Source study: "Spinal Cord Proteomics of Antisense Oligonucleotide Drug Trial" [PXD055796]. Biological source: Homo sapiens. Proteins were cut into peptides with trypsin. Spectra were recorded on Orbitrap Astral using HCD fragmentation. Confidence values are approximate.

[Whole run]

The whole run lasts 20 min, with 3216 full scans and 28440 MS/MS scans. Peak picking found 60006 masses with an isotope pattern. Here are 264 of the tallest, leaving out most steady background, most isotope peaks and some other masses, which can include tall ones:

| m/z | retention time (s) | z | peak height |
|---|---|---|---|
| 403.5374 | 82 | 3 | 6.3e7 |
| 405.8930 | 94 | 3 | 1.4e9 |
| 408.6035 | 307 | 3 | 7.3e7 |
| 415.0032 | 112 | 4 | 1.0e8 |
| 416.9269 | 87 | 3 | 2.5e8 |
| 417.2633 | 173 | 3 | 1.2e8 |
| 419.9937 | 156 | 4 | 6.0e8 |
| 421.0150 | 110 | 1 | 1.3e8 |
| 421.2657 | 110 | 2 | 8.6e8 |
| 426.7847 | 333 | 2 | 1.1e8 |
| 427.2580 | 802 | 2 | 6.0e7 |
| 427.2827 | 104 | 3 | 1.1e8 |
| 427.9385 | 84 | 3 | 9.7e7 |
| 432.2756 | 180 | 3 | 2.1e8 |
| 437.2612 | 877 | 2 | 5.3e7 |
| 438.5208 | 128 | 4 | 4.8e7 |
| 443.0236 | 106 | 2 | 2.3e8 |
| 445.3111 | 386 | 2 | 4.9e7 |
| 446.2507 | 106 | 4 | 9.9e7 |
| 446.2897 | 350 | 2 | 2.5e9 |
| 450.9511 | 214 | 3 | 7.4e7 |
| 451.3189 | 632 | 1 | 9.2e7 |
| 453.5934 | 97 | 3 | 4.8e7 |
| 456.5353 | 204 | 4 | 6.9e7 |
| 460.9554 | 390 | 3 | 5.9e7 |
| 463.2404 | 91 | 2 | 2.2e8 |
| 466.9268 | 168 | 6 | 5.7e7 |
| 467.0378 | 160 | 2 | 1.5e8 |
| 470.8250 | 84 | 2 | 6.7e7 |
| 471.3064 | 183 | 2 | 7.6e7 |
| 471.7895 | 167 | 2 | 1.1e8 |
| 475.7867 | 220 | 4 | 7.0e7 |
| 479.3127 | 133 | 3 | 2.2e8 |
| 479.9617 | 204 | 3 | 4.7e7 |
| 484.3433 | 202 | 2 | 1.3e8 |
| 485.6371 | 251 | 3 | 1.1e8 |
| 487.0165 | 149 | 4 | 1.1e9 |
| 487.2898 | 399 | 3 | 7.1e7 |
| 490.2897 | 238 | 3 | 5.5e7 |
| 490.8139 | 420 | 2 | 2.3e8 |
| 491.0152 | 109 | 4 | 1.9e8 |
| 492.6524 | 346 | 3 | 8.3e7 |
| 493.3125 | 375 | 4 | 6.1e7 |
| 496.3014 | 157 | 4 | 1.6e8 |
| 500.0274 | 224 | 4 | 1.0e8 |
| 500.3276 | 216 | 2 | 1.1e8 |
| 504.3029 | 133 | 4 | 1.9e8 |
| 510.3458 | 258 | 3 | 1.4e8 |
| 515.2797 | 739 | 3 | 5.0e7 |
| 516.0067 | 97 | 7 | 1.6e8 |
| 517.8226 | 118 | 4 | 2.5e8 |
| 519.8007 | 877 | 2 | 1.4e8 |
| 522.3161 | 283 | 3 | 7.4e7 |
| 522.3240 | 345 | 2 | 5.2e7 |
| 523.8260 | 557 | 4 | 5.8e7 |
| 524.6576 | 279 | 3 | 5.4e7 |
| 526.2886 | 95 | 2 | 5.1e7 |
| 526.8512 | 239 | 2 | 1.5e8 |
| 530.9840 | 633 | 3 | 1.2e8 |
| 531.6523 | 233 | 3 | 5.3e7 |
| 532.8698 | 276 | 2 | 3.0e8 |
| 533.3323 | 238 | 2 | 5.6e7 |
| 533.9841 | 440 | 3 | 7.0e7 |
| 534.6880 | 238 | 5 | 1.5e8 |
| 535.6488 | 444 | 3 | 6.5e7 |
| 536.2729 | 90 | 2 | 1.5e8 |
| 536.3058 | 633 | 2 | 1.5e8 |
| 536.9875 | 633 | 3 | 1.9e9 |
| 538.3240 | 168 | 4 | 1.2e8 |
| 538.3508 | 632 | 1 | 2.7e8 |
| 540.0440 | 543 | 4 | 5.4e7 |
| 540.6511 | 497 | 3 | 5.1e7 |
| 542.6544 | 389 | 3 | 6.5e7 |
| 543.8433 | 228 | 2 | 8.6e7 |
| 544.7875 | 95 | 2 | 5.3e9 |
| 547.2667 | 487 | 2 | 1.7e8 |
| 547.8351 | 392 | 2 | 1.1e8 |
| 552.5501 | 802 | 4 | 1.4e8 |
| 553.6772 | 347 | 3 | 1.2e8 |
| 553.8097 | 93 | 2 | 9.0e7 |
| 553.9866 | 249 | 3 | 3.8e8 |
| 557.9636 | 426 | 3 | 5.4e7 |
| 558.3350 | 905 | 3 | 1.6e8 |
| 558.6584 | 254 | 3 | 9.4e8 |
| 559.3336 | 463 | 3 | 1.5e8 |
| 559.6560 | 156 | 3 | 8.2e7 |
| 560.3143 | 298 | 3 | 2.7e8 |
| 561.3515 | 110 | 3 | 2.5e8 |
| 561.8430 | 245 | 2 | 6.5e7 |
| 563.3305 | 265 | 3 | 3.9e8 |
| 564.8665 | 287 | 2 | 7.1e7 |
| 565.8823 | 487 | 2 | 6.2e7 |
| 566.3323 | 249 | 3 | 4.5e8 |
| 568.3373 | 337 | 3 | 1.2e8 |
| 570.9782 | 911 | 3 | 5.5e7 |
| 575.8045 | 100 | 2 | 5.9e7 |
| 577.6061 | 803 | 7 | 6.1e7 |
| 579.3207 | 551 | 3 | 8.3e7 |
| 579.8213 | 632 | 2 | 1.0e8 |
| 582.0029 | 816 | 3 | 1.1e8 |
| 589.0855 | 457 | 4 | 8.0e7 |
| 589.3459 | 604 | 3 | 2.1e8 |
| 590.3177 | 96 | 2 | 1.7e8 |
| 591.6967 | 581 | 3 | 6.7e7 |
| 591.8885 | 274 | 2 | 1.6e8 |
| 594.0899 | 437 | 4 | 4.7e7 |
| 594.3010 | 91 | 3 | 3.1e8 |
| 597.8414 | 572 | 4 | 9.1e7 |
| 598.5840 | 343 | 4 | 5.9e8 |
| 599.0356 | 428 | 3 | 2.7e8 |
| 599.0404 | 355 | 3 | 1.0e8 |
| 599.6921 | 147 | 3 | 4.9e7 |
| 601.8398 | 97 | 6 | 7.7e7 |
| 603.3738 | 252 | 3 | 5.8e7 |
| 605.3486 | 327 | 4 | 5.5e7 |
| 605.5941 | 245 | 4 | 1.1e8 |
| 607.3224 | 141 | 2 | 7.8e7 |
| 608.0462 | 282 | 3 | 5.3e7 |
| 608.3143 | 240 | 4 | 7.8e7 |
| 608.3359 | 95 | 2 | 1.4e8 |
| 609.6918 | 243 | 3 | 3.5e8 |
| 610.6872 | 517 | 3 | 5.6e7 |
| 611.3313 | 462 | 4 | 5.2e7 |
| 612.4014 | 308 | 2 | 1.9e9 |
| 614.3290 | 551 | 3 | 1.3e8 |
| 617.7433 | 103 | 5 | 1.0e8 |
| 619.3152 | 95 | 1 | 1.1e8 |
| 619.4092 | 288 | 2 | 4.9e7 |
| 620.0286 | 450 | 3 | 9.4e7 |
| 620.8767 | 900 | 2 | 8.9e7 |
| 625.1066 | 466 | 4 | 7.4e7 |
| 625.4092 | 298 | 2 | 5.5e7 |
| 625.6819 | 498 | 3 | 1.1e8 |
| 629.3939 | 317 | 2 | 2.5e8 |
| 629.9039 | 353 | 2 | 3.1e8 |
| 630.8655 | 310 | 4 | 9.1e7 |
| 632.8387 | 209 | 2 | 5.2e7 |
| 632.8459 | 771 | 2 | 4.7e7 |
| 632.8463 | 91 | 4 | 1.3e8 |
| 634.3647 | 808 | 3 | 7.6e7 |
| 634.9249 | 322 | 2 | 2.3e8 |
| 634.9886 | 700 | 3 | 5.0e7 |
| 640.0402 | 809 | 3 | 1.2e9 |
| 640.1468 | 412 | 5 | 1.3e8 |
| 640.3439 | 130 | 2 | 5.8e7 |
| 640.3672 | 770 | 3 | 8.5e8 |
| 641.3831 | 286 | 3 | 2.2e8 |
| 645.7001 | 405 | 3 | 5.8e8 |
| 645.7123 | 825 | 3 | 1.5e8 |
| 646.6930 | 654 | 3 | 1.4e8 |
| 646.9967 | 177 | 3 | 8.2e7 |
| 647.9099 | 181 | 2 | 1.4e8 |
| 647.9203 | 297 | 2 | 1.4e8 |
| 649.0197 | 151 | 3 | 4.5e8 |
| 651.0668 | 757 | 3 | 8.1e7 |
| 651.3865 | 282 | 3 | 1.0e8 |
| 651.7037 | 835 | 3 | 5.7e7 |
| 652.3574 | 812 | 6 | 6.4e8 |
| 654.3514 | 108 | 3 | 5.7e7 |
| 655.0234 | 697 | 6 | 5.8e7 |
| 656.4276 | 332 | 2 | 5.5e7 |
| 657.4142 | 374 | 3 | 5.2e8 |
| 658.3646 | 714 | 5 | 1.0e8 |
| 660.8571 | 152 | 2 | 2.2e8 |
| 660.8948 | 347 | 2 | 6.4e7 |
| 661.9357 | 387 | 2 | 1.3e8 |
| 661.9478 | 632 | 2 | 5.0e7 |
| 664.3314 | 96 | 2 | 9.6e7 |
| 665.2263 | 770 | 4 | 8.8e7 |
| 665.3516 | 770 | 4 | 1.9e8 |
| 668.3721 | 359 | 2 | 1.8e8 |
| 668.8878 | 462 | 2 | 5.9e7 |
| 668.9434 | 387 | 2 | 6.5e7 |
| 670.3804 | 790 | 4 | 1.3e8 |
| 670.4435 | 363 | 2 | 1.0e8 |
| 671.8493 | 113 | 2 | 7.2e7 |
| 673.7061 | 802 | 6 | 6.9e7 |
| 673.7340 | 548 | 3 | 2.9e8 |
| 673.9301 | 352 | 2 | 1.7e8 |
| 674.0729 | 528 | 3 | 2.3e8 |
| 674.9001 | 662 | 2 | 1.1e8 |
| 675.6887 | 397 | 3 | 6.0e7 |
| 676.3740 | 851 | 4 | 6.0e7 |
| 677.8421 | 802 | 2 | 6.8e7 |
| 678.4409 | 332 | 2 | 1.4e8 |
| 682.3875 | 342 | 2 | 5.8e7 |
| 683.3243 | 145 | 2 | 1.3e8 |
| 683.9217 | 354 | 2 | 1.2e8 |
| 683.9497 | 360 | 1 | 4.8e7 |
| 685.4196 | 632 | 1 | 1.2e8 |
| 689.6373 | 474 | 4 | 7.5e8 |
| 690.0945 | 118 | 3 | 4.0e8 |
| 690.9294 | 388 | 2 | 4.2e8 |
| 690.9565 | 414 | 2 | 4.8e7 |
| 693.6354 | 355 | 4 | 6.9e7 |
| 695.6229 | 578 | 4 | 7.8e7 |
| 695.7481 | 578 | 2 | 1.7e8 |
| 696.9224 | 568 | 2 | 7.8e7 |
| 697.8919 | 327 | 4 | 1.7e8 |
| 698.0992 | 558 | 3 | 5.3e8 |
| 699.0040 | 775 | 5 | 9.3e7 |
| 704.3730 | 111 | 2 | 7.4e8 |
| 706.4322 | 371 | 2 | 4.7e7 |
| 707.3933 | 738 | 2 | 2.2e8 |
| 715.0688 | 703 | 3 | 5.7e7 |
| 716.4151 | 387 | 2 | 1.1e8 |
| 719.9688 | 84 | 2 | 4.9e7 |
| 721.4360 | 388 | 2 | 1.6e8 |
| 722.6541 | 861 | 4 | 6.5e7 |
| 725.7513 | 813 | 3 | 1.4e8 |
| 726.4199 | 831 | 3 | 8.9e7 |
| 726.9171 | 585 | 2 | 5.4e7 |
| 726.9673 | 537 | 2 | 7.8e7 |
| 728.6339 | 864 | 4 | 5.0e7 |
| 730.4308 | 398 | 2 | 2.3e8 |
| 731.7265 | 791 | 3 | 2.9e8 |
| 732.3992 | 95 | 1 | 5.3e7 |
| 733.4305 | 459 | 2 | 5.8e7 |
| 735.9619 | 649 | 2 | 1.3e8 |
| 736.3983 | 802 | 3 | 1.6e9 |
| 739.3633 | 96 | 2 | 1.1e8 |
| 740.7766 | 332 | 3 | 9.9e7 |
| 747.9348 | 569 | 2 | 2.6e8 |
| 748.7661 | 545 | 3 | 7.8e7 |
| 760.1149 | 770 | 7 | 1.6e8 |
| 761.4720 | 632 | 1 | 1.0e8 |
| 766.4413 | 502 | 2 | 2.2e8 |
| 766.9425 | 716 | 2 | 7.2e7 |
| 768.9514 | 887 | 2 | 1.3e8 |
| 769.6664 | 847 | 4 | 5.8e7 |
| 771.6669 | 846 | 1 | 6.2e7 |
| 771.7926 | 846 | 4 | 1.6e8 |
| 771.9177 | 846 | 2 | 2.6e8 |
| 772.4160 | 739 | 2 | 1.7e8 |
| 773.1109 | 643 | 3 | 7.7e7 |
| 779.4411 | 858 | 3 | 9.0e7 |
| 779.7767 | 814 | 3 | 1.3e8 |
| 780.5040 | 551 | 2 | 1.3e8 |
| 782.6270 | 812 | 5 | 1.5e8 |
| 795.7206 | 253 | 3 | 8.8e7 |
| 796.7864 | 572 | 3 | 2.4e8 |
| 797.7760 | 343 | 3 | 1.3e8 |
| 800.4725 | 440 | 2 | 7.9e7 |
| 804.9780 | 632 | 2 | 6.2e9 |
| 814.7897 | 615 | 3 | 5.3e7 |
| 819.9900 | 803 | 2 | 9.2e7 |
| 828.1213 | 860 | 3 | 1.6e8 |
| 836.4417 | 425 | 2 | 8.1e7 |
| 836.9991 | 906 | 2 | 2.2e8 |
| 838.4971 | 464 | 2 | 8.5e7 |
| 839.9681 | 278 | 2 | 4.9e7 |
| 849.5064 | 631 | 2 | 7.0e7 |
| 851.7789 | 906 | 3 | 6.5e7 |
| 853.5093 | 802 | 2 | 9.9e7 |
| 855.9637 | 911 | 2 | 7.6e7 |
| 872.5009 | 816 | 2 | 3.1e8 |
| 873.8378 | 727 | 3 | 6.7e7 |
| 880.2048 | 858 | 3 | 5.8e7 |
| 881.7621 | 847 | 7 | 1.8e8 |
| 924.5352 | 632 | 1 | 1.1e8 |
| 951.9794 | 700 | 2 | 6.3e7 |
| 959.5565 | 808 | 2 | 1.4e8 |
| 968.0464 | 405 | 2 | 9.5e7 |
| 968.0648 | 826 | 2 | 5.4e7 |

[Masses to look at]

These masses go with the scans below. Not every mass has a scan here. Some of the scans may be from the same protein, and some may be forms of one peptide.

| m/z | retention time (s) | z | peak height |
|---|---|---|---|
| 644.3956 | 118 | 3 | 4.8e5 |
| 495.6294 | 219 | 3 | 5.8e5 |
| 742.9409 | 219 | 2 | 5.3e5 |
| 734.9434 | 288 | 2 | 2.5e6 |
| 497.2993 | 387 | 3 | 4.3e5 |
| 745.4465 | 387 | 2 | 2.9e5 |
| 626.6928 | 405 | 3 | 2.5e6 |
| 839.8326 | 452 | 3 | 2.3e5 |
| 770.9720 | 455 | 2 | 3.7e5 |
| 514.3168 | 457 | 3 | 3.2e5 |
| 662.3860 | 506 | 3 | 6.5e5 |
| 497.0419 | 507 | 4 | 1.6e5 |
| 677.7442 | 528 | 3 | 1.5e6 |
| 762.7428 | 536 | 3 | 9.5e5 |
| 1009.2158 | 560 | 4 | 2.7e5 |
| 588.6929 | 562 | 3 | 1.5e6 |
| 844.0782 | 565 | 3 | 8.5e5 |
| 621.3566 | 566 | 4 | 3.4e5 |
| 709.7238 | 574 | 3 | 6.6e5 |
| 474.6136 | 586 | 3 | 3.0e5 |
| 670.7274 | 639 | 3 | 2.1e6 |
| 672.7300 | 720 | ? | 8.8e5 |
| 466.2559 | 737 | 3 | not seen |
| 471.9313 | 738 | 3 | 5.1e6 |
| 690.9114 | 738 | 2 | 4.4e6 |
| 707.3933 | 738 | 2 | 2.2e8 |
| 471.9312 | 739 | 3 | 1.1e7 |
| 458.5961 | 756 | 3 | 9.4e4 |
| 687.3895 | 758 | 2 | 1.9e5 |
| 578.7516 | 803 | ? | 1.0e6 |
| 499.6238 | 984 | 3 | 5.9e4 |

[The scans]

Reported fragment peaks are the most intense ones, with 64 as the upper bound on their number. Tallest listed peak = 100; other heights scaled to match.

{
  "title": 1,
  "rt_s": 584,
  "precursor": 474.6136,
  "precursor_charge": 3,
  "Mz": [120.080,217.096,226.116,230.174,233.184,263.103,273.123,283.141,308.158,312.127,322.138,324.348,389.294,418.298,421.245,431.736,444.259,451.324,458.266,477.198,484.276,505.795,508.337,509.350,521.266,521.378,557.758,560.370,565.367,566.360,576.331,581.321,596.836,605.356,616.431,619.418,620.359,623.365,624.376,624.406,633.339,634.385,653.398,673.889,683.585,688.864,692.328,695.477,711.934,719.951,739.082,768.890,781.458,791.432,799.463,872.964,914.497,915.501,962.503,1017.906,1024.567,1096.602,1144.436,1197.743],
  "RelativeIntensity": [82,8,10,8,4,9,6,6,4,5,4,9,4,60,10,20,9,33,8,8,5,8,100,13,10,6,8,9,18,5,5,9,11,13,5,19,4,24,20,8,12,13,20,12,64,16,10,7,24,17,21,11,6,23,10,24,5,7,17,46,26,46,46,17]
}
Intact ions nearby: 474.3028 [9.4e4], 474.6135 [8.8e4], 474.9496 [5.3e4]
Fragment assignments: {"120.080": "imm. F", "418.298": "b1", "451.324": "y1", "508.337": "y2", "565.367": "b2", "605.356": "y3-H2O", "623.365": "y3", "624.406": "a3", "634.385": "b3-H2O", "781.458": "b4-H2O", "799.463": "b4", "914.497": "b5"}
Top candidate: (+304.21)-IFSFDGK(+304.21)
Assignment confidence: fairly confident
Source protein: Collagen alpha-1(XVIII) chain (COL18A1, P39060)

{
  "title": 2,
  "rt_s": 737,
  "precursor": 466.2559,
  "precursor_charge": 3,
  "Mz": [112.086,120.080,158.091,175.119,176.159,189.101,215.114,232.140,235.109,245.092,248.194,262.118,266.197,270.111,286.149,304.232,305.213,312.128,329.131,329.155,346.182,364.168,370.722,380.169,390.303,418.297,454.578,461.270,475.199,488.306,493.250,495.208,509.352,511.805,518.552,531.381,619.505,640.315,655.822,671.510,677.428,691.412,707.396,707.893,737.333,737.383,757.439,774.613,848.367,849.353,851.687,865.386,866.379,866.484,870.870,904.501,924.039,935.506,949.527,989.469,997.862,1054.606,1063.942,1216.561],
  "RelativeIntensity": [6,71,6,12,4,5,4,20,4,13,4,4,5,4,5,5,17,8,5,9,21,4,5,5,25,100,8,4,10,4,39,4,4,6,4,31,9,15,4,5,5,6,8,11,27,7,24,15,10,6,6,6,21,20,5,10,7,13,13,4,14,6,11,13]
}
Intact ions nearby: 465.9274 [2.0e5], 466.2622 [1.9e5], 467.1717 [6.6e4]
Fragment assignments: {"112.086": "imm. R-NH3", "120.080": "imm. F", "158.091": "y1-NH3", "175.119": "y1", "215.114": "y2-NH3", "232.140": "y2", "262.118": "internal FN", "305.213": "whole tag", "329.155": "y3-NH3", "346.182": "y3", "390.303": "a1", "418.297": "b1", "493.250": "y4", "531.381": "b2", "640.315": "y5", "737.333": "y6-H2O", "757.439": "b4", "848.367": "y7-H2O", "849.353": "y7-NH3", "866.379": "y7", "904.501": "b5"}
Top candidate: (+304.21)-LLQ(-17.03)DFFNGR
Assignment confidence: leaning
Source protein: Heat shock 70 kDa protein 1A (HSPA1A, P0DMV8), if the peptide is right

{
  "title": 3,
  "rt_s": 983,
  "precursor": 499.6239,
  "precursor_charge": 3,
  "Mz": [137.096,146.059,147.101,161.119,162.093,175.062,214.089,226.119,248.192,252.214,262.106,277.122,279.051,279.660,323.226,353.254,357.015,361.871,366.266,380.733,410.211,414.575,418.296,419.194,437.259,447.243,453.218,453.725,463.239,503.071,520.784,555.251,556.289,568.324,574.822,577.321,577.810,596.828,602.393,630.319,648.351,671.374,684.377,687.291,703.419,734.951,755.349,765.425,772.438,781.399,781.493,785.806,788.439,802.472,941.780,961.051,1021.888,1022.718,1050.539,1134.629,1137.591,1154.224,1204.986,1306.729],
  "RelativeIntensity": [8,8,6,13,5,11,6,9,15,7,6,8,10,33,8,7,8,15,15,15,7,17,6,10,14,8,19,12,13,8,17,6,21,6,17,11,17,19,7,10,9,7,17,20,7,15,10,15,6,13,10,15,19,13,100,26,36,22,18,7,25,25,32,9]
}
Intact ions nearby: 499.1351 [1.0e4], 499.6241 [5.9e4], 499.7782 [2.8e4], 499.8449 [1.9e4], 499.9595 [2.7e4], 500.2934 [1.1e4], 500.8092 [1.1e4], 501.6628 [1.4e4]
Fragment assignments: -
Top candidate: none found

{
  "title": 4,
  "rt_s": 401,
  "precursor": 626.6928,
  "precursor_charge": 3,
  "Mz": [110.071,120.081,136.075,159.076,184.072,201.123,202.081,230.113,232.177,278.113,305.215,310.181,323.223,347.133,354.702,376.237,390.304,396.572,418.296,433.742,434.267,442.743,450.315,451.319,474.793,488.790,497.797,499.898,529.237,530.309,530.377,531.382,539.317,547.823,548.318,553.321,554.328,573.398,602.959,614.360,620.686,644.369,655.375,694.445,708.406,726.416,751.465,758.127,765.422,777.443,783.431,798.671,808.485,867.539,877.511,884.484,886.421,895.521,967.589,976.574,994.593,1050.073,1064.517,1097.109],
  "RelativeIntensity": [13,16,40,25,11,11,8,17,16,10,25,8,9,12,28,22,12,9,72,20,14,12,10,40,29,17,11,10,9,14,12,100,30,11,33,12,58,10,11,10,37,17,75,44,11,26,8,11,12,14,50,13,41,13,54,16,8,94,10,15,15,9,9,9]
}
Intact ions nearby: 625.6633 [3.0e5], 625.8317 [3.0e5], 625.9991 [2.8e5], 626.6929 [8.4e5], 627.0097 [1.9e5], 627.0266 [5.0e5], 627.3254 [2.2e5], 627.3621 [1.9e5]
Fragment assignments: {"136.075": "imm. Y", "159.076": "internal TG", "184.072": "internal GGS-H2O", "201.123": "internal VT", "202.081": "internal GGS", "230.113": "internal TGA", "278.113": "internal YGG", "305.215": "whole tag", "354.702": "y4-H2O++", "390.304": "a1", "418.296": "b1", "433.742": "y6-H2O++", "442.743": "y6++", "451.319": "y1", "531.382": "b2", "554.328": "y2", "620.686": "precursor-H2O+++", "655.375": "y3", "694.445": "b3", "708.406": "y4-H2O", "726.416": "y4", "751.465": "b4", "765.422": "y5-H2O", "783.431": "y5", "808.485": "b5", "877.511": "b6-H2O", "884.484": "y6", "895.521": "b6", "976.574": "b7-H2O", "994.593": "b7"}
Top candidate: (+304.21)-IIYGGSVTGATCK(+304.21)
Assignment confidence: confident
Source protein: Triosephosphate isomerase (TPI1, P60174)

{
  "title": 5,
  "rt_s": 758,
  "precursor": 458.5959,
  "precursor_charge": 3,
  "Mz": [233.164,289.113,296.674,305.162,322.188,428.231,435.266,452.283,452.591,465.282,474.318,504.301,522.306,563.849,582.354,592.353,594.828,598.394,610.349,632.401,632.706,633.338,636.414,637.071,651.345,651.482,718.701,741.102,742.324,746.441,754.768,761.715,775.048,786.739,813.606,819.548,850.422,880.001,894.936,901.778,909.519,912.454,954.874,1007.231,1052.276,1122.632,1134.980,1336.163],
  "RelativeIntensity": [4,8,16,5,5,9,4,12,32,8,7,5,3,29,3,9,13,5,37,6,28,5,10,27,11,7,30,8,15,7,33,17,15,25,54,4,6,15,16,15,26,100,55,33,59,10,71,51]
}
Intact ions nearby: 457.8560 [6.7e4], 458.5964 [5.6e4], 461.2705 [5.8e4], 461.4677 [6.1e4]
Fragment assignments: {"305.162": "y2-NH3", "322.188": "y2", "435.266": "y3", "452.283": "b1", "452.591": "precursor-H2O+++", "504.301": "y4-H2O", "522.306": "y4", "582.354": "a3", "610.349": "b3", "633.338": "y5-H2O", "651.345": "y5"}
Top candidate: (+304.21)-FTGLESIFR
Assignment confidence: fairly confident
Source protein: Prostaglandin reductase 3 (PTGR3, Q8N4Q0)

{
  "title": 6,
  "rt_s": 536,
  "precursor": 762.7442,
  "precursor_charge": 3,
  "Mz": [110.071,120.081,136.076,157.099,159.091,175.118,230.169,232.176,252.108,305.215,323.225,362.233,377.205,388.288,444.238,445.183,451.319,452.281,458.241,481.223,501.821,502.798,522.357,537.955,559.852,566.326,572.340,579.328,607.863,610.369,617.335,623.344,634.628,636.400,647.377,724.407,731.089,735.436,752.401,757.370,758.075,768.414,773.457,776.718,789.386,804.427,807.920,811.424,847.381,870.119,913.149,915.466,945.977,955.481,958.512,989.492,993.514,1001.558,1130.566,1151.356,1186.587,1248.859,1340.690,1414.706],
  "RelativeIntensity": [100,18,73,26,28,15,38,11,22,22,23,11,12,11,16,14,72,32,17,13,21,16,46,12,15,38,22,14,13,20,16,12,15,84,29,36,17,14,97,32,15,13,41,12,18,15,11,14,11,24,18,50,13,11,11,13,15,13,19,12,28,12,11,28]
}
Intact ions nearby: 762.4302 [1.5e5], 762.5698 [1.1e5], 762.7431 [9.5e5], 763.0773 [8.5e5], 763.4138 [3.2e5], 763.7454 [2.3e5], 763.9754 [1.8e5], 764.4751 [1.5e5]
Fragment assignments: {"110.071": "imm. H", "120.081": "imm. F", "136.076": "imm. Y", "159.091": "imm. W", "252.108": "internal HN", "305.215": "whole tag", "451.319": "y1", "452.281": "b1", "522.357": "y2", "566.326": "b2", "579.328": "y8++", "636.400": "y3", "724.407": "a3", "752.401": "b3", "773.457": "y4", "915.466": "b4", "1001.558": "y6", "1186.587": "b7", "1414.706": "b9"}
Top candidate: (+304.21)-FNWYVDGVEVHNAK(+304.21)
Assignment confidence: confident
Source protein: Immunoglobulin gamma-1 heavy chain (P0DOX5) (or a close relative)

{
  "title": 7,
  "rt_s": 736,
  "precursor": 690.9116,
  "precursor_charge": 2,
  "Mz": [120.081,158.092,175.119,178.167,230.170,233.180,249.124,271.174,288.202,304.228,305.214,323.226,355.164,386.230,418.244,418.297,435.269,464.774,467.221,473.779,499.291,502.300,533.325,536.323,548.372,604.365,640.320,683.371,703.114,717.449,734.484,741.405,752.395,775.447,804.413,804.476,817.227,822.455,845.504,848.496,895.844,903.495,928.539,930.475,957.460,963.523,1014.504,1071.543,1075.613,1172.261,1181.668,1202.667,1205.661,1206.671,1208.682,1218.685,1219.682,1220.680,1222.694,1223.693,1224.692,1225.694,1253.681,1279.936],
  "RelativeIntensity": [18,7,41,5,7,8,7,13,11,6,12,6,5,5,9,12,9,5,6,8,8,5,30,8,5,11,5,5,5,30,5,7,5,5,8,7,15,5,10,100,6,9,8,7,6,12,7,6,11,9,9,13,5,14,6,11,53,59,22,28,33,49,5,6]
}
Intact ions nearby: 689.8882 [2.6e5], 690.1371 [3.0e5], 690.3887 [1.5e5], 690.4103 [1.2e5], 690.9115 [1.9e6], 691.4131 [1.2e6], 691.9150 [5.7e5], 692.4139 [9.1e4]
Fragment assignments: {"120.081": "imm. F", "158.092": "y1-NH3", "175.119": "y1", "271.174": "y2-NH3", "288.202": "y2", "305.214": "whole tag", "418.244": "y3-NH3", "418.297": "b1", "435.269": "y3", "533.325": "b2", "536.323": "y4", "604.365": "b3", "717.449": "b4", "845.504": "b5", "848.496": "y7", "928.539": "b6-H2O", "963.523": "y8", "1075.613": "b7-H2O"}
Top candidate: (+304.21)-LDALQTFIR
Assignment confidence: confident
Source protein: Calcium-dependent secretion activator 1 (CADPS, Q9ULU8)

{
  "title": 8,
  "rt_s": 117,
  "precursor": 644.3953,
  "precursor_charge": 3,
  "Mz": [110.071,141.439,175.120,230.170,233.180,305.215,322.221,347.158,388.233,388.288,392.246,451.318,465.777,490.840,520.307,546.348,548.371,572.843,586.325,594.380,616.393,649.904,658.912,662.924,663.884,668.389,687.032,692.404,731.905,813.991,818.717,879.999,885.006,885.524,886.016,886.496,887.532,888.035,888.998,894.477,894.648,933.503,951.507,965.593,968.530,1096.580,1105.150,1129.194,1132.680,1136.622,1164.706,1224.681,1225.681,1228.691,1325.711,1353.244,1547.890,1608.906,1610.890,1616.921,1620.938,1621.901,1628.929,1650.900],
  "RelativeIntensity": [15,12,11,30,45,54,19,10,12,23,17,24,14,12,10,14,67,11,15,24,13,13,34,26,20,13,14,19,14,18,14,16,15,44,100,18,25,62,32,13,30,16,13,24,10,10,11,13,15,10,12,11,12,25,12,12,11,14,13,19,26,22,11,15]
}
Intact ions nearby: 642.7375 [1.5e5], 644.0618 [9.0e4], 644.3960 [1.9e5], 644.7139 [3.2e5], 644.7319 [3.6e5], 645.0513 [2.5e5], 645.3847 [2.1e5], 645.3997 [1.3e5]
Fragment assignments: {"305.215": "whole tag", "392.246": "b1", "451.318": "y1", "490.840": "y3++", "520.307": "b2", "548.371": "y2", "662.924": "y7++", "692.404": "b8++", "894.477": "b6", "951.507": "b7"}
Top candidate: (+304.21)-SQSSLSGK(+304.21)PK(+304.21)
Assignment confidence: confident
Source protein: Bridge-like lipid transfer protein family member 3B (BLTP3B, A0JNW5)

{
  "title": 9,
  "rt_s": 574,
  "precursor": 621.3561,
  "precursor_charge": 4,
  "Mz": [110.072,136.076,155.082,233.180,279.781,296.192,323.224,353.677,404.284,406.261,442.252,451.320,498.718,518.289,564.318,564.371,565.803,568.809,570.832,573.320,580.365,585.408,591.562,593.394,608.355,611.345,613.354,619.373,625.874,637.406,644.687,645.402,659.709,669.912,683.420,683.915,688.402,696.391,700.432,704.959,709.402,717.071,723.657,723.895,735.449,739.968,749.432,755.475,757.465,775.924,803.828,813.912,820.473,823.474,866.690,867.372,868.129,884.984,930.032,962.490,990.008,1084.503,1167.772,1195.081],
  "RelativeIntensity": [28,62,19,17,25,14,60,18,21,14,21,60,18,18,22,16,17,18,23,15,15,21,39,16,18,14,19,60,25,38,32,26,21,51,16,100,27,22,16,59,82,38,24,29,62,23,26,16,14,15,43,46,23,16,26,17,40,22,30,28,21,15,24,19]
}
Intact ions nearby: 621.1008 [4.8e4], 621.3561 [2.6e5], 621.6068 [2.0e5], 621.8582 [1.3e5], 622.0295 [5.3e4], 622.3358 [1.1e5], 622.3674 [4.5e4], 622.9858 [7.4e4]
Fragment assignments: -
Top candidate: unknown

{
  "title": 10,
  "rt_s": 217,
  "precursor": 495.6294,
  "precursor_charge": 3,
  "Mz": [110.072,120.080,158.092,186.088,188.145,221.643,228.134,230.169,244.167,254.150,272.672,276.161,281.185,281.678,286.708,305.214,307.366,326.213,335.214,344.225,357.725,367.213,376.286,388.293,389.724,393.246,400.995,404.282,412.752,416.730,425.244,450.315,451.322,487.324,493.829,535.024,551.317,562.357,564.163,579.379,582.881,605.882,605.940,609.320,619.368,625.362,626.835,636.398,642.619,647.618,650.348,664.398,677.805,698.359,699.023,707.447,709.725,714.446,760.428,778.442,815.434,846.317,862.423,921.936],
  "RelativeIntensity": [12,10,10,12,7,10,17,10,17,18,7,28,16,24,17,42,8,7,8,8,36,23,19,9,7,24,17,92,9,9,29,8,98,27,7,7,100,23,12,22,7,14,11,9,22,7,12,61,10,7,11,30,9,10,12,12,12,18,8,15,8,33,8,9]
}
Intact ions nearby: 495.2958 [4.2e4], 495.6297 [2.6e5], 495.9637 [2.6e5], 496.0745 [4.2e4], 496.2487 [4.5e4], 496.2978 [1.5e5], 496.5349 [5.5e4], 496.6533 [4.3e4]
Fragment assignments: {"158.092": "internal NA-CO", "186.088": "internal NA", "228.134": "internal LN", "281.678": "y2-NH3++", "305.214": "whole tag", "376.286": "a1", "404.282": "b1", "451.322": "y1", "551.317": "b2", "562.357": "y2-NH3", "579.379": "y2", "619.368": "y3-NH3", "636.398": "y3", "664.398": "b3", "707.447": "y4", "714.446": "b4-CH4SO", "760.428": "b4-H2O", "778.442": "b4"}
Top candidate: (+304.21)-VM(+15.99)LNAGQK(+304.21)
Assignment confidence: confident
Source protein: Tensin-1 (TNS1, Q9HBL0)

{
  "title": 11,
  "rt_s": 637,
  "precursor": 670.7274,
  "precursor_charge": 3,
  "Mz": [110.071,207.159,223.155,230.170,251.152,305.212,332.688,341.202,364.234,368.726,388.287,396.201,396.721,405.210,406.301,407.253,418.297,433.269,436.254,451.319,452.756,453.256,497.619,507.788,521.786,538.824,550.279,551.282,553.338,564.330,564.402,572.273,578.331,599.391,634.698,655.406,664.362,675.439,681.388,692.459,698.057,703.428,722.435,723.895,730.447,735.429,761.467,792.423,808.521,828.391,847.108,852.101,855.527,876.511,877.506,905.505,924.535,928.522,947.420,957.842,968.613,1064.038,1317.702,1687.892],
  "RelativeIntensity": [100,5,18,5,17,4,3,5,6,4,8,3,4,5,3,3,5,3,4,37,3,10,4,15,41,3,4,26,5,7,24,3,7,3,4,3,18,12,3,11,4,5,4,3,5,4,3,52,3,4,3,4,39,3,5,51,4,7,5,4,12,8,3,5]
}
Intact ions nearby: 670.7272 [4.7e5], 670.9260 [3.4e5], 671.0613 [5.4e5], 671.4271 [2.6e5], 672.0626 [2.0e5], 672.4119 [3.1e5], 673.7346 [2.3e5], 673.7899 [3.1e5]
Fragment assignments: {"110.071": "imm. H", "223.155": "internal LH-CO", "251.152": "internal LH", "305.212": "whole tag", "364.234": "internal LHI", "405.210": "internal IYQ", "436.254": "b1", "451.319": "y1", "521.786": "b6++", "551.282": "b2", "553.338": "y6++", "564.402": "y2", "578.331": "b7++", "664.362": "b3", "675.439": "y3-NH3", "692.459": "y3", "723.895": "b9++", "730.447": "y9++", "792.423": "b4", "855.527": "y4", "905.505": "b5", "968.613": "y5"}
Top candidate: (+304.21)-MDLQLHIYQLK(+304.21)
Assignment confidence: confident
Source protein: Calcium-dependent secretion activator 1 (CADPS, Q9ULU8)

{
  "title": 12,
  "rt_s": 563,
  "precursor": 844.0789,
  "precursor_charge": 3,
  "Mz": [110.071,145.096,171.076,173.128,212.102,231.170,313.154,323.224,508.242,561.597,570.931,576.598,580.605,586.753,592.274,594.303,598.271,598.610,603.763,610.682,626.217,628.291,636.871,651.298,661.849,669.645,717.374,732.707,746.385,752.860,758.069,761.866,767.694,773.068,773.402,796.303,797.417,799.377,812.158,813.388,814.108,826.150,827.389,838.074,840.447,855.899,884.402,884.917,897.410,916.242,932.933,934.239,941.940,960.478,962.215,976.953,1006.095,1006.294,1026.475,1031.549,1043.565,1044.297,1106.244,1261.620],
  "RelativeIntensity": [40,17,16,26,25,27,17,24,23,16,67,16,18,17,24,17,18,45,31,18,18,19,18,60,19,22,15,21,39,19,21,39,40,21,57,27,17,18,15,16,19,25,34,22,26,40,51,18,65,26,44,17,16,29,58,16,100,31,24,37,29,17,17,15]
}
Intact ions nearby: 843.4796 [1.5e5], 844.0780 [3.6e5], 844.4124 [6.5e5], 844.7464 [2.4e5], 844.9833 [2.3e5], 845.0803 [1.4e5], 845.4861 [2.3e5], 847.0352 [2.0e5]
Fragment assignments: {"110.071": "imm. H", "231.170": "y2", "746.385": "b3", "752.860": "b10-H2O++", "761.866": "b10++", "827.389": "b11++", "838.074": "precursor-H2O+++", "855.899": "b12++", "897.410": "b13-H2O++", "932.933": "b14-H2O++", "941.940": "b14++", "1031.549": "b6"}
Top candidate: (+304.21)-MYFLTAHHC(+57.02)GMGTASTAASIV
Assignment confidence: leaning
Source protein: Protease 1 (P15636, Achromobacter lyticus), a common contaminant, if the peptide is right

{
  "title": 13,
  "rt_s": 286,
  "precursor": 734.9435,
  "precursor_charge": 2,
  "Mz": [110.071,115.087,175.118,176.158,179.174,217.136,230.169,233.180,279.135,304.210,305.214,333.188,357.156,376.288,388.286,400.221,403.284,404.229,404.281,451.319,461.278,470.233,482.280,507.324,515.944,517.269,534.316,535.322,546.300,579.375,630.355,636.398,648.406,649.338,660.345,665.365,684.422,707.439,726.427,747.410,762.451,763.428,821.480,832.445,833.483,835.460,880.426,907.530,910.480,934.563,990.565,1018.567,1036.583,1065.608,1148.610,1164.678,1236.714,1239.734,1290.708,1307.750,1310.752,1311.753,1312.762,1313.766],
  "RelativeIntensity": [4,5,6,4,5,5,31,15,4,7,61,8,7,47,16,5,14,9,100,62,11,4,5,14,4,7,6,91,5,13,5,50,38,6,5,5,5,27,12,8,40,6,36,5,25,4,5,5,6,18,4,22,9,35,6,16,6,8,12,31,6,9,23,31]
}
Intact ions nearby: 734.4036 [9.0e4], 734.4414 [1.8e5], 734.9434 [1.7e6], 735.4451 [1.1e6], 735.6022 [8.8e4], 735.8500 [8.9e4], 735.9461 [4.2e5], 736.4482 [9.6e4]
Relative to scan 10, the neutral mass is about 15.99 Da lighter. Shared peaks include scan 10's b1, y1, y2, y3 and y4. Moved by the same mass: that scan's b2 to 535.322, b3 to 648.406, b4 to 762.451.
Fragment assignments: {"305.214": "whole tag", "376.288": "a1", "404.281": "b1", "451.319": "y1", "507.324": "a2", "535.322": "b2", "579.375": "y2", "636.398": "y3", "648.406": "b3", "707.439": "y4", "726.427": "precursor-NH3++", "762.451": "b4", "821.480": "y5", "833.483": "b5", "934.563": "y6", "990.565": "a7", "1018.567": "b7", "1065.608": "y7"}
Top candidate: (+304.21)-VMLNAGQK(+304.21)
Assignment confidence: confident
Source protein: Tensin-1 (TNS1, Q9HBL0)

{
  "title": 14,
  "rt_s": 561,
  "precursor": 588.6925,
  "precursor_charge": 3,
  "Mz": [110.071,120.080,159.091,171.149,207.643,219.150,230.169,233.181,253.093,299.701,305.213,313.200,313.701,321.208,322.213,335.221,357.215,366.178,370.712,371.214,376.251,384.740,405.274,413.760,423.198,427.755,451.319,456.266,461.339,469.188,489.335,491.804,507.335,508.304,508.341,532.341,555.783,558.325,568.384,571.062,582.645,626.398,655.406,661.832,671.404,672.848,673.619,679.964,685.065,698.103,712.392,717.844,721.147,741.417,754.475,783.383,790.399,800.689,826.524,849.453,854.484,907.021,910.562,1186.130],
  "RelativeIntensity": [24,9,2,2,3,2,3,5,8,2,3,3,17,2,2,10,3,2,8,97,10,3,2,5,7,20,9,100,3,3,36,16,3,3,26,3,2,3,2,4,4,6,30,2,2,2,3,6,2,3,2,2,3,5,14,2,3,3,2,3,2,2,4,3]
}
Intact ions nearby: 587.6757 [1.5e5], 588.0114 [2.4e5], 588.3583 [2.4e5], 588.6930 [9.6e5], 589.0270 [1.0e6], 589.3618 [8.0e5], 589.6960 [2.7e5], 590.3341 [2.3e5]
Fragment assignments: {"110.071": "imm. H", "120.080": "imm. F", "253.093": "internal HD", "305.213": "whole tag", "313.701": "b3++", "366.178": "internal IHD", "371.214": "b4++", "376.251": "b1", "423.198": "internal HDLG", "427.755": "b5++", "451.319": "y1", "456.266": "b6++", "461.339": "a2", "489.335": "b2", "508.341": "y2", "626.398": "b3", "655.406": "y3", "741.417": "b4", "754.475": "y4", "910.562": "y6"}
Top candidate: (+304.21)-AIHDLGVVFGK(+304.21)
Assignment confidence: confident
Source protein: Tensin-1 (TNS1, Q9HBL0)

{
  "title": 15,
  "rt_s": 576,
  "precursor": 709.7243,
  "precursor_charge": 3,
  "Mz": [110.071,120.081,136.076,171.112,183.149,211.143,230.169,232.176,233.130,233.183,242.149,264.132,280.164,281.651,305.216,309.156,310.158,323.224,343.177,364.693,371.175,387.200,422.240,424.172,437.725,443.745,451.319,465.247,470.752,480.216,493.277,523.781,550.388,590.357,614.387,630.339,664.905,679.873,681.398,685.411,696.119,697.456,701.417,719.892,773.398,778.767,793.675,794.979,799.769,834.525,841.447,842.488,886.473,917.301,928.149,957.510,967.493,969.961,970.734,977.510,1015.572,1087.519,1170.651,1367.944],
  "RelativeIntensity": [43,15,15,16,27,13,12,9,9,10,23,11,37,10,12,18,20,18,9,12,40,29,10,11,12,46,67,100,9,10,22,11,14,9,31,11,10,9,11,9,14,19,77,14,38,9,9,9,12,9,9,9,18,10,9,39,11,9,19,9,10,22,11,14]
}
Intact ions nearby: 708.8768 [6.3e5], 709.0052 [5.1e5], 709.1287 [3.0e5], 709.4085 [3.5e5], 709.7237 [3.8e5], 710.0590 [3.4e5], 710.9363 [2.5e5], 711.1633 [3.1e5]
Fragment assignments: {"136.076": "imm. Y", "305.216": "whole tag", "309.156": "internal PPN", "371.175": "internal PLC(+57.02)", "422.240": "internal PPNL", "451.319": "y1", "465.247": "b1", "493.277": "internal PPNLA", "614.387": "y2", "701.417": "y3", "773.398": "b4", "886.473": "b5", "957.510": "b6", "1170.651": "y7"}
Top candidate: (+304.21)-C(+57.02)PPNLAPLC(+57.02)VSYK(+304.21)
Assignment confidence: confident
Source protein: Bridge-like lipid transfer protein family member 3B (BLTP3B, A0JNW5)

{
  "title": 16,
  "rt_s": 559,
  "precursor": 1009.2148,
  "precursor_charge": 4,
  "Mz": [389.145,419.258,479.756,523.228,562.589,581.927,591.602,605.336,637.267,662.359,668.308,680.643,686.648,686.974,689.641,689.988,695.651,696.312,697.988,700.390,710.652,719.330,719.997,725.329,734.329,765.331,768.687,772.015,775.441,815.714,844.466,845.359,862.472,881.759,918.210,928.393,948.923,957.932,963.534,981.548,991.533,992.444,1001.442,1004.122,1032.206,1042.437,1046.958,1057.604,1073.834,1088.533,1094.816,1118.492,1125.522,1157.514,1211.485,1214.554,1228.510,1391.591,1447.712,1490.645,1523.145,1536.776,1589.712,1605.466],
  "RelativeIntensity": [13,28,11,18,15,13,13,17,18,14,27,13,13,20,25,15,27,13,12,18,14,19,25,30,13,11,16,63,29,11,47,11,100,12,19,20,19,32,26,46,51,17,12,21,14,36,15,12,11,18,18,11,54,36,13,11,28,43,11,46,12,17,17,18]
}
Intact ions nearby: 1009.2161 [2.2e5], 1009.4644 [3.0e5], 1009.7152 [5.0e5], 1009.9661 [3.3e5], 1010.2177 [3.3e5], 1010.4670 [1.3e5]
Fragment assignments: {"523.228": "y4", "562.589": "b11+++", "637.267": "y5", "725.329": "b17+++", "765.331": "y6", "815.714": "b20+++", "881.759": "b22+++", "928.393": "y7", "948.923": "b14-H2O++", "957.932": "b14++", "992.444": "b15-H2O++", "1001.442": "b15++", "1042.437": "y8", "1157.514": "b19-H2O++", "1211.485": "y9-NH3", "1228.510": "y9", "1490.645": "y11", "1589.712": "y12"}
Top candidate: (+304.21)-M(+15.99)YFLTAHHC(+57.02)GM(+15.99)GTASTAASIVVYWNYQNSTC(+57.02)R
Assignment confidence: fairly confident
Source protein: Protease 1 (P15636, Achromobacter lyticus), a common contaminant

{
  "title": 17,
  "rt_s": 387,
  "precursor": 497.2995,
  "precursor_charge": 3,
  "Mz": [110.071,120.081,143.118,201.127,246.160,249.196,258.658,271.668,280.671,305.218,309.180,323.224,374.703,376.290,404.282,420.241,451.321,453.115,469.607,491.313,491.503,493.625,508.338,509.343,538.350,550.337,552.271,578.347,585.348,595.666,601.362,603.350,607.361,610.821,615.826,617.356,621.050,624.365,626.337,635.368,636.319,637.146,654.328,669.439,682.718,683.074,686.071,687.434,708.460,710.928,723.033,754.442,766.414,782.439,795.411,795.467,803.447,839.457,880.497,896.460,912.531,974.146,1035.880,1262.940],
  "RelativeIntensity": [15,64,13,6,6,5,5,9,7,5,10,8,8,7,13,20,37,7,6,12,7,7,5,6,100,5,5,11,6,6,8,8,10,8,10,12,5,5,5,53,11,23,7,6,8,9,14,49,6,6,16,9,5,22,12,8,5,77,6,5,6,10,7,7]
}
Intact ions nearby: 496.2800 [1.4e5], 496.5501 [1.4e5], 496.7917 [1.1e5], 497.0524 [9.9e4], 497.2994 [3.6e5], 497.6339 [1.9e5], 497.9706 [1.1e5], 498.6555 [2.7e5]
Fragment assignments: {"120.081": "imm. F", "376.290": "a1", "404.282": "b1", "451.321": "y1", "491.313": "b2", "538.350": "y2", "578.347": "b3", "617.356": "b4-H2O", "635.368": "b4", "708.460": "y4", "754.442": "a5", "782.439": "b5", "839.457": "b6", "912.531": "y6"}
Top candidate: (+304.21)-VSSGFGLSK(+304.21)
Assignment confidence: confident
Source protein: WD repeat and FYVE domain-containing protein 3 (WDFY3, Q8IZQ1)

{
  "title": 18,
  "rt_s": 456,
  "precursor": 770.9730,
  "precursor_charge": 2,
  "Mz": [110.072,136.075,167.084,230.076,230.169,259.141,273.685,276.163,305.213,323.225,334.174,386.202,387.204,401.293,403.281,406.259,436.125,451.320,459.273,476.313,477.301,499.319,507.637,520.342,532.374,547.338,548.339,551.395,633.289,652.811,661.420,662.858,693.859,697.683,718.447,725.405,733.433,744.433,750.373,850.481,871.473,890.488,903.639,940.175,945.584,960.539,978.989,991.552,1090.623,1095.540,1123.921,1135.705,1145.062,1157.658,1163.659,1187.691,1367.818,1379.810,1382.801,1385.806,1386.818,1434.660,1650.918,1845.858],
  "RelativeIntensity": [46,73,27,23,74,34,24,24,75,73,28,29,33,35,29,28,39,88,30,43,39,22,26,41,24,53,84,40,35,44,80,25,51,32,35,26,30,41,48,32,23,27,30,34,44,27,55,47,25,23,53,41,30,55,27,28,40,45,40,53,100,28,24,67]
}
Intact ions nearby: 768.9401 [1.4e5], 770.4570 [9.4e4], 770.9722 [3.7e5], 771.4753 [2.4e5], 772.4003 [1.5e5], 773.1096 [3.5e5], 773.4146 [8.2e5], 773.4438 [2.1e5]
Fragment assignments: {"305.213": "whole tag", "406.259": "b1", "451.320": "y1", "477.301": "b2", "520.342": "a3", "532.374": "y2-H2O", "548.339": "b3", "661.420": "b4", "718.447": "b5", "991.552": "b7", "1090.623": "b8", "1135.705": "y8"}
Top candidate: (+304.21)-TAALGC(+57.02)LVK(+304.21)
Assignment confidence: confident
Source protein: Immunoglobulin gamma-1 heavy chain (P0DOX5) (or a close relative)

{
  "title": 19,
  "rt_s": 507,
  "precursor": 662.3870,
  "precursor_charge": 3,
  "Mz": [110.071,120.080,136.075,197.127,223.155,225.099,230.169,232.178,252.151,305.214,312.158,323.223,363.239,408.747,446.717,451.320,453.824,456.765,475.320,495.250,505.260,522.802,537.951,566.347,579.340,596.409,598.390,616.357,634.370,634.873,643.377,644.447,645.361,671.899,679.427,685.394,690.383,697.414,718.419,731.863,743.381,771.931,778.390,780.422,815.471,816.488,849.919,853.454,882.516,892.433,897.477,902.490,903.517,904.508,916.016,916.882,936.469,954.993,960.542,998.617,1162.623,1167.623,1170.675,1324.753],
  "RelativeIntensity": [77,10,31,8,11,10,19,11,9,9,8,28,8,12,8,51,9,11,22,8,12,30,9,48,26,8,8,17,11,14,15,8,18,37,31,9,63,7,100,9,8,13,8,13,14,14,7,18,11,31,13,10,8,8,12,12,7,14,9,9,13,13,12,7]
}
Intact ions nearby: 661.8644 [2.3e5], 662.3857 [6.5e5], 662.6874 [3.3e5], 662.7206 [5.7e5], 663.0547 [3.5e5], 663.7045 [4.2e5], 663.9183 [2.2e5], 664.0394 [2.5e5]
Fragment assignments: {"110.071": "imm. H", "305.214": "whole tag", "408.747": "y4++", "451.320": "y1", "475.320": "b2", "566.347": "y2", "634.370": "y9++", "634.873": "y9++ 13C", "679.427": "y3", "718.419": "b4", "815.471": "b5", "816.488": "y4", "903.517": "y5", "960.542": "y6", "1170.675": "y8", "1324.753": "y10"}
Top candidate: (+304.21)-GLWGPPIGSHLDK(+304.21)
Assignment confidence: confident
Source protein: WD repeat and FYVE domain-containing protein 3 (WDFY3, Q8IZQ1)

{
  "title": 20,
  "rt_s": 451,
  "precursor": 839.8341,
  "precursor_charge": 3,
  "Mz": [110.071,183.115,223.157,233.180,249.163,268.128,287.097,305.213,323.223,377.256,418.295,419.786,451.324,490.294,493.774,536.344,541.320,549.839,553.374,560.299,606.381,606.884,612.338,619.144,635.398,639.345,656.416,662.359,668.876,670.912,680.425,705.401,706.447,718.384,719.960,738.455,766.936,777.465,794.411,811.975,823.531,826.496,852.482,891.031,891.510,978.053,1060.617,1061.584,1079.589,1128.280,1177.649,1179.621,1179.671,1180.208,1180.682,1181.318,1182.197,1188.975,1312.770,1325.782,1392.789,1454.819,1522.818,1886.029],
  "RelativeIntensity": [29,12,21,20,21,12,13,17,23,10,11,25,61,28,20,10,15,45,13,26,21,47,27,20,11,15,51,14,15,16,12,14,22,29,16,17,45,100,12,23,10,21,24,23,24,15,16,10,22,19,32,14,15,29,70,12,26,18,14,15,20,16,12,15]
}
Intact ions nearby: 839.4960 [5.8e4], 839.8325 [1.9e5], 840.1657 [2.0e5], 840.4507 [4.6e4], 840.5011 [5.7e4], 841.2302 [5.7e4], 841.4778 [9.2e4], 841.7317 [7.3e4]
Fragment assignments: {"305.213": "whole tag", "419.786": "b2++", "451.324": "y1", "541.320": "b4-NH3++", "549.839": "b4++", "606.381": "b5++", "680.425": "y3", "719.960": "b7++", "777.465": "b8++", "891.031": "b11++", "1061.584": "y8-H2O", "1079.589": "y8"}
Top candidate: (+304.21)-TK(+304.21)PYIQVDIGGGQTK(+304.21)
Assignment confidence: confident
Source protein: Endoplasmic reticulum chaperone BiP (HSPA5, P11021)

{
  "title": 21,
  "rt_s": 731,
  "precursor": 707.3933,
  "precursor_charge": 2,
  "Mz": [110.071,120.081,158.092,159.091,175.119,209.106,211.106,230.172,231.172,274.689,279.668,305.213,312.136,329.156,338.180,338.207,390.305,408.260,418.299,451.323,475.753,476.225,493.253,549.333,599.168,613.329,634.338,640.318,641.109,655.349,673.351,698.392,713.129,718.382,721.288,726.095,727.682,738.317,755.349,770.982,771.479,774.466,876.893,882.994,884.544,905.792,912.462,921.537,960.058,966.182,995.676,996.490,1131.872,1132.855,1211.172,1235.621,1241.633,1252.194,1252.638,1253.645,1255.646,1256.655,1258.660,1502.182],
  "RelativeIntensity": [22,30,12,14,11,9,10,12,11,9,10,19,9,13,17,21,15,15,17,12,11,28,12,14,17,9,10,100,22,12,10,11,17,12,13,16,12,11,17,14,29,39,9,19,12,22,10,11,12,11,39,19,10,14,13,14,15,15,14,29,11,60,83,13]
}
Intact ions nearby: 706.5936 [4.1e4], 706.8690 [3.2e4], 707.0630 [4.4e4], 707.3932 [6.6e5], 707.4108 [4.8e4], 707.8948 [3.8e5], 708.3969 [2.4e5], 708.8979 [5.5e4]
Fragment assignments: {"120.081": "imm. F", "158.092": "y1-NH3", "175.119": "y1", "305.213": "whole tag", "329.156": "y3-NH3", "390.305": "a1", "418.299": "b1", "476.225": "y4-NH3", "493.253": "y4", "640.318": "y5", "698.392": "precursor-H2O++", "738.317": "y6-NH3", "755.349": "y6", "774.466": "b4", "921.537": "b5", "996.490": "y8"}
Top candidate: (+304.21)-LLQDFFNGR
Assignment confidence: confident
Source protein: Heat shock 70 kDa protein 1A (HSPA1A, P0DMV8)

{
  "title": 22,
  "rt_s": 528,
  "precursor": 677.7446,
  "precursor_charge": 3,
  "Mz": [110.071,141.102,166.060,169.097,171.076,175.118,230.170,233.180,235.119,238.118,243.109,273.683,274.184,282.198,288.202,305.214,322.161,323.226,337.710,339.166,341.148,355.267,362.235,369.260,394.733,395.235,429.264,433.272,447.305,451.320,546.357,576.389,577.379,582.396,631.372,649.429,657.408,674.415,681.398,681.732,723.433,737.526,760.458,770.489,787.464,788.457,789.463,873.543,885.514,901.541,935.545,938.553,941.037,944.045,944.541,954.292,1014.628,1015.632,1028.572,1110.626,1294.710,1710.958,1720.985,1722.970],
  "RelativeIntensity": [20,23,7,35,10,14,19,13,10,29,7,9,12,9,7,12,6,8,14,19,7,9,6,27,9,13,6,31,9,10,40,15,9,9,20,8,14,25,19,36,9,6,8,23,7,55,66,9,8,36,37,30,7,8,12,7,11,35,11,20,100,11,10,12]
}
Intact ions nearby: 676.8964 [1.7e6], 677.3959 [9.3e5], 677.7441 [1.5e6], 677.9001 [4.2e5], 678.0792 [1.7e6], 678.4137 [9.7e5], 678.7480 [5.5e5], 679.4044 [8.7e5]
Fragment assignments: {"175.118": "y1", "288.202": "y2", "305.214": "whole tag", "341.148": "internal PQD", "369.260": "b1++", "631.372": "b6++", "657.408": "y6", "723.433": "b8++", "770.489": "y7", "787.464": "b9++", "885.514": "y8", "1110.626": "y10", "1294.710": "y12"}
Top candidate: (+304.21)-K(+304.21)PSPQDIAQAVLR
Assignment confidence: confident
Source protein: E3 ubiquitin-protein ligase RNF213 (RNF213, Q63HN8)

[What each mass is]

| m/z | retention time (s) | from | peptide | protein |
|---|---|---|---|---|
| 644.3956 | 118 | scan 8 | (+304.21)-SQSSLSGK(+304.21)PK(+304.21) | BLTP3B |
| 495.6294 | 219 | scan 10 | (+304.21)-VM(+15.99)LNAGQK(+304.21) | TNS1 |
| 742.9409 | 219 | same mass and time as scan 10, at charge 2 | (+304.21)-VM(+15.99)LNAGQK(+304.21) | TNS1 |
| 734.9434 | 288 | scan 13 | (+304.21)-VMLNAGQK(+304.21) | TNS1 |
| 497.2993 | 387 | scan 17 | (+304.21)-VSSGFGLSK(+304.21) | WDFY3 |
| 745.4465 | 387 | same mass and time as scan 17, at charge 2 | (+304.21)-VSSGFGLSK(+304.21) | WDFY3 |
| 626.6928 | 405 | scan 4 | (+304.21)-IIYGGSVTGATCK(+304.21) | TPI1 |
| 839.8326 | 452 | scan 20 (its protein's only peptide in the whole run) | (+304.21)-TK(+304.21)PYIQVDIGGGQTK(+304.21) | HSPA5 (rests on one peptide) |
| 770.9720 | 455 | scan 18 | (+304.21)-TAALGC(+57.02)LVK(+304.21) | Immunoglobulin gamma-1 heavy chain (P0DOX5) (or a close relative) |
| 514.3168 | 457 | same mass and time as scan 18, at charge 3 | (+304.21)-TAALGC(+57.02)LVK(+304.21) | Immunoglobulin gamma-1 heavy chain (P0DOX5) (or a close relative) |
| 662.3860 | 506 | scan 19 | (+304.21)-GLWGPPIGSHLDK(+304.21) | WDFY3 |
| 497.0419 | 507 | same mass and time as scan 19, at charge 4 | (+304.21)-GLWGPPIGSHLDK(+304.21) | WDFY3 |
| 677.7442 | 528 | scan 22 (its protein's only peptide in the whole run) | (+304.21)-K(+304.21)PSPQDIAQAVLR | RNF213 (rests on one peptide) |
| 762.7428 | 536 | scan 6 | (+304.21)-FNWYVDGVEVHNAK(+304.21) | Immunoglobulin gamma-1 heavy chain (P0DOX5) (or a close relative) |
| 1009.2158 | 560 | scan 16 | (+304.21)-M(+15.99)YFLTAHHC(+57.02)GM(+15.99)GTASTAASIVVYWNYQNSTC(+57.02)R | Protease 1 (P15636) of Achromobacter lyticus, a contaminant |
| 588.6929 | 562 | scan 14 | (+304.21)-AIHDLGVVFGK(+304.21) | TNS1 |
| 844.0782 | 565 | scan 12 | (+304.21)-MYFLTAHHC(+57.02)GMGTASTAASIV (uncertain) | Protease 1 (P15636) of Achromobacter lyticus, a contaminant, if the peptide is right |
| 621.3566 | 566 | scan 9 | no label | - |
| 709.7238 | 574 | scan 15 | (+304.21)-C(+57.02)PPNLAPLC(+57.02)VSYK(+304.21) | BLTP3B |
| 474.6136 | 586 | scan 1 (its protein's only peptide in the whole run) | (+304.21)-IFSFDGK(+304.21) | COL18A1 (rests on one peptide) |
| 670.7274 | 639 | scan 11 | (+304.21)-MDLQLHIYQLK(+304.21) | CADPS |
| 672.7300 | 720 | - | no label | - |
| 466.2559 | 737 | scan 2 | (+304.21)-LLQ(-17.03)DFFNGR (uncertain) | HSPA1A, if the peptide is right |
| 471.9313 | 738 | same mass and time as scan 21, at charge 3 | (+304.21)-LLQDFFNGR | HSPA1A |
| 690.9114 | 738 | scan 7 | (+304.21)-LDALQTFIR | CADPS |
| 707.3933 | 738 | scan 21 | (+304.21)-LLQDFFNGR | HSPA1A |
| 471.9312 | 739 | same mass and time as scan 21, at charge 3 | (+304.21)-LLQDFFNGR | HSPA1A |
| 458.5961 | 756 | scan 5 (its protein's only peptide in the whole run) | (+304.21)-FTGLESIFR | PTGR3 (rests on one peptide) |
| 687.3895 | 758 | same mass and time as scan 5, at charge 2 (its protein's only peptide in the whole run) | (+304.21)-FTGLESIFR | PTGR3 (rests on one peptide) |
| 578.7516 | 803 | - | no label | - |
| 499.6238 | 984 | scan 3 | no label | - |

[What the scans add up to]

- Scans 6 and 18: 2 peptides of Immunoglobulin gamma-1 heavy chain (P0DOX5). These scans cover residues 141-149 and 277-290 of its 449 residues. Each could also come from a close relative.
- Scans 7 and 11: 2 peptides of Calcium-dependent secretion activator 1 (CADPS, Q9ULU8). These scans cover residues 1071-1079 and 1277-1287 of its 1353 residues.
- Scans 8 and 15: 2 peptides of Bridge-like lipid transfer protein family member 3B (BLTP3B, A0JNW5). These scans cover residues 1078-1087 and 1090-1102 of its 1464 residues.
- Scans 10, 13 and 14: 2 peptides of Tensin-1 (TNS1, Q9HBL0). These scans cover residues 397-407 and 1831-1838 of its 1839 residues.
- Scans 17 and 19: 2 peptides of WD repeat and FYVE domain-containing protein 3 (WDFY3, Q8IZQ1). These scans cover residues 2276-2284 and 2356-2368 of its 3526 residues.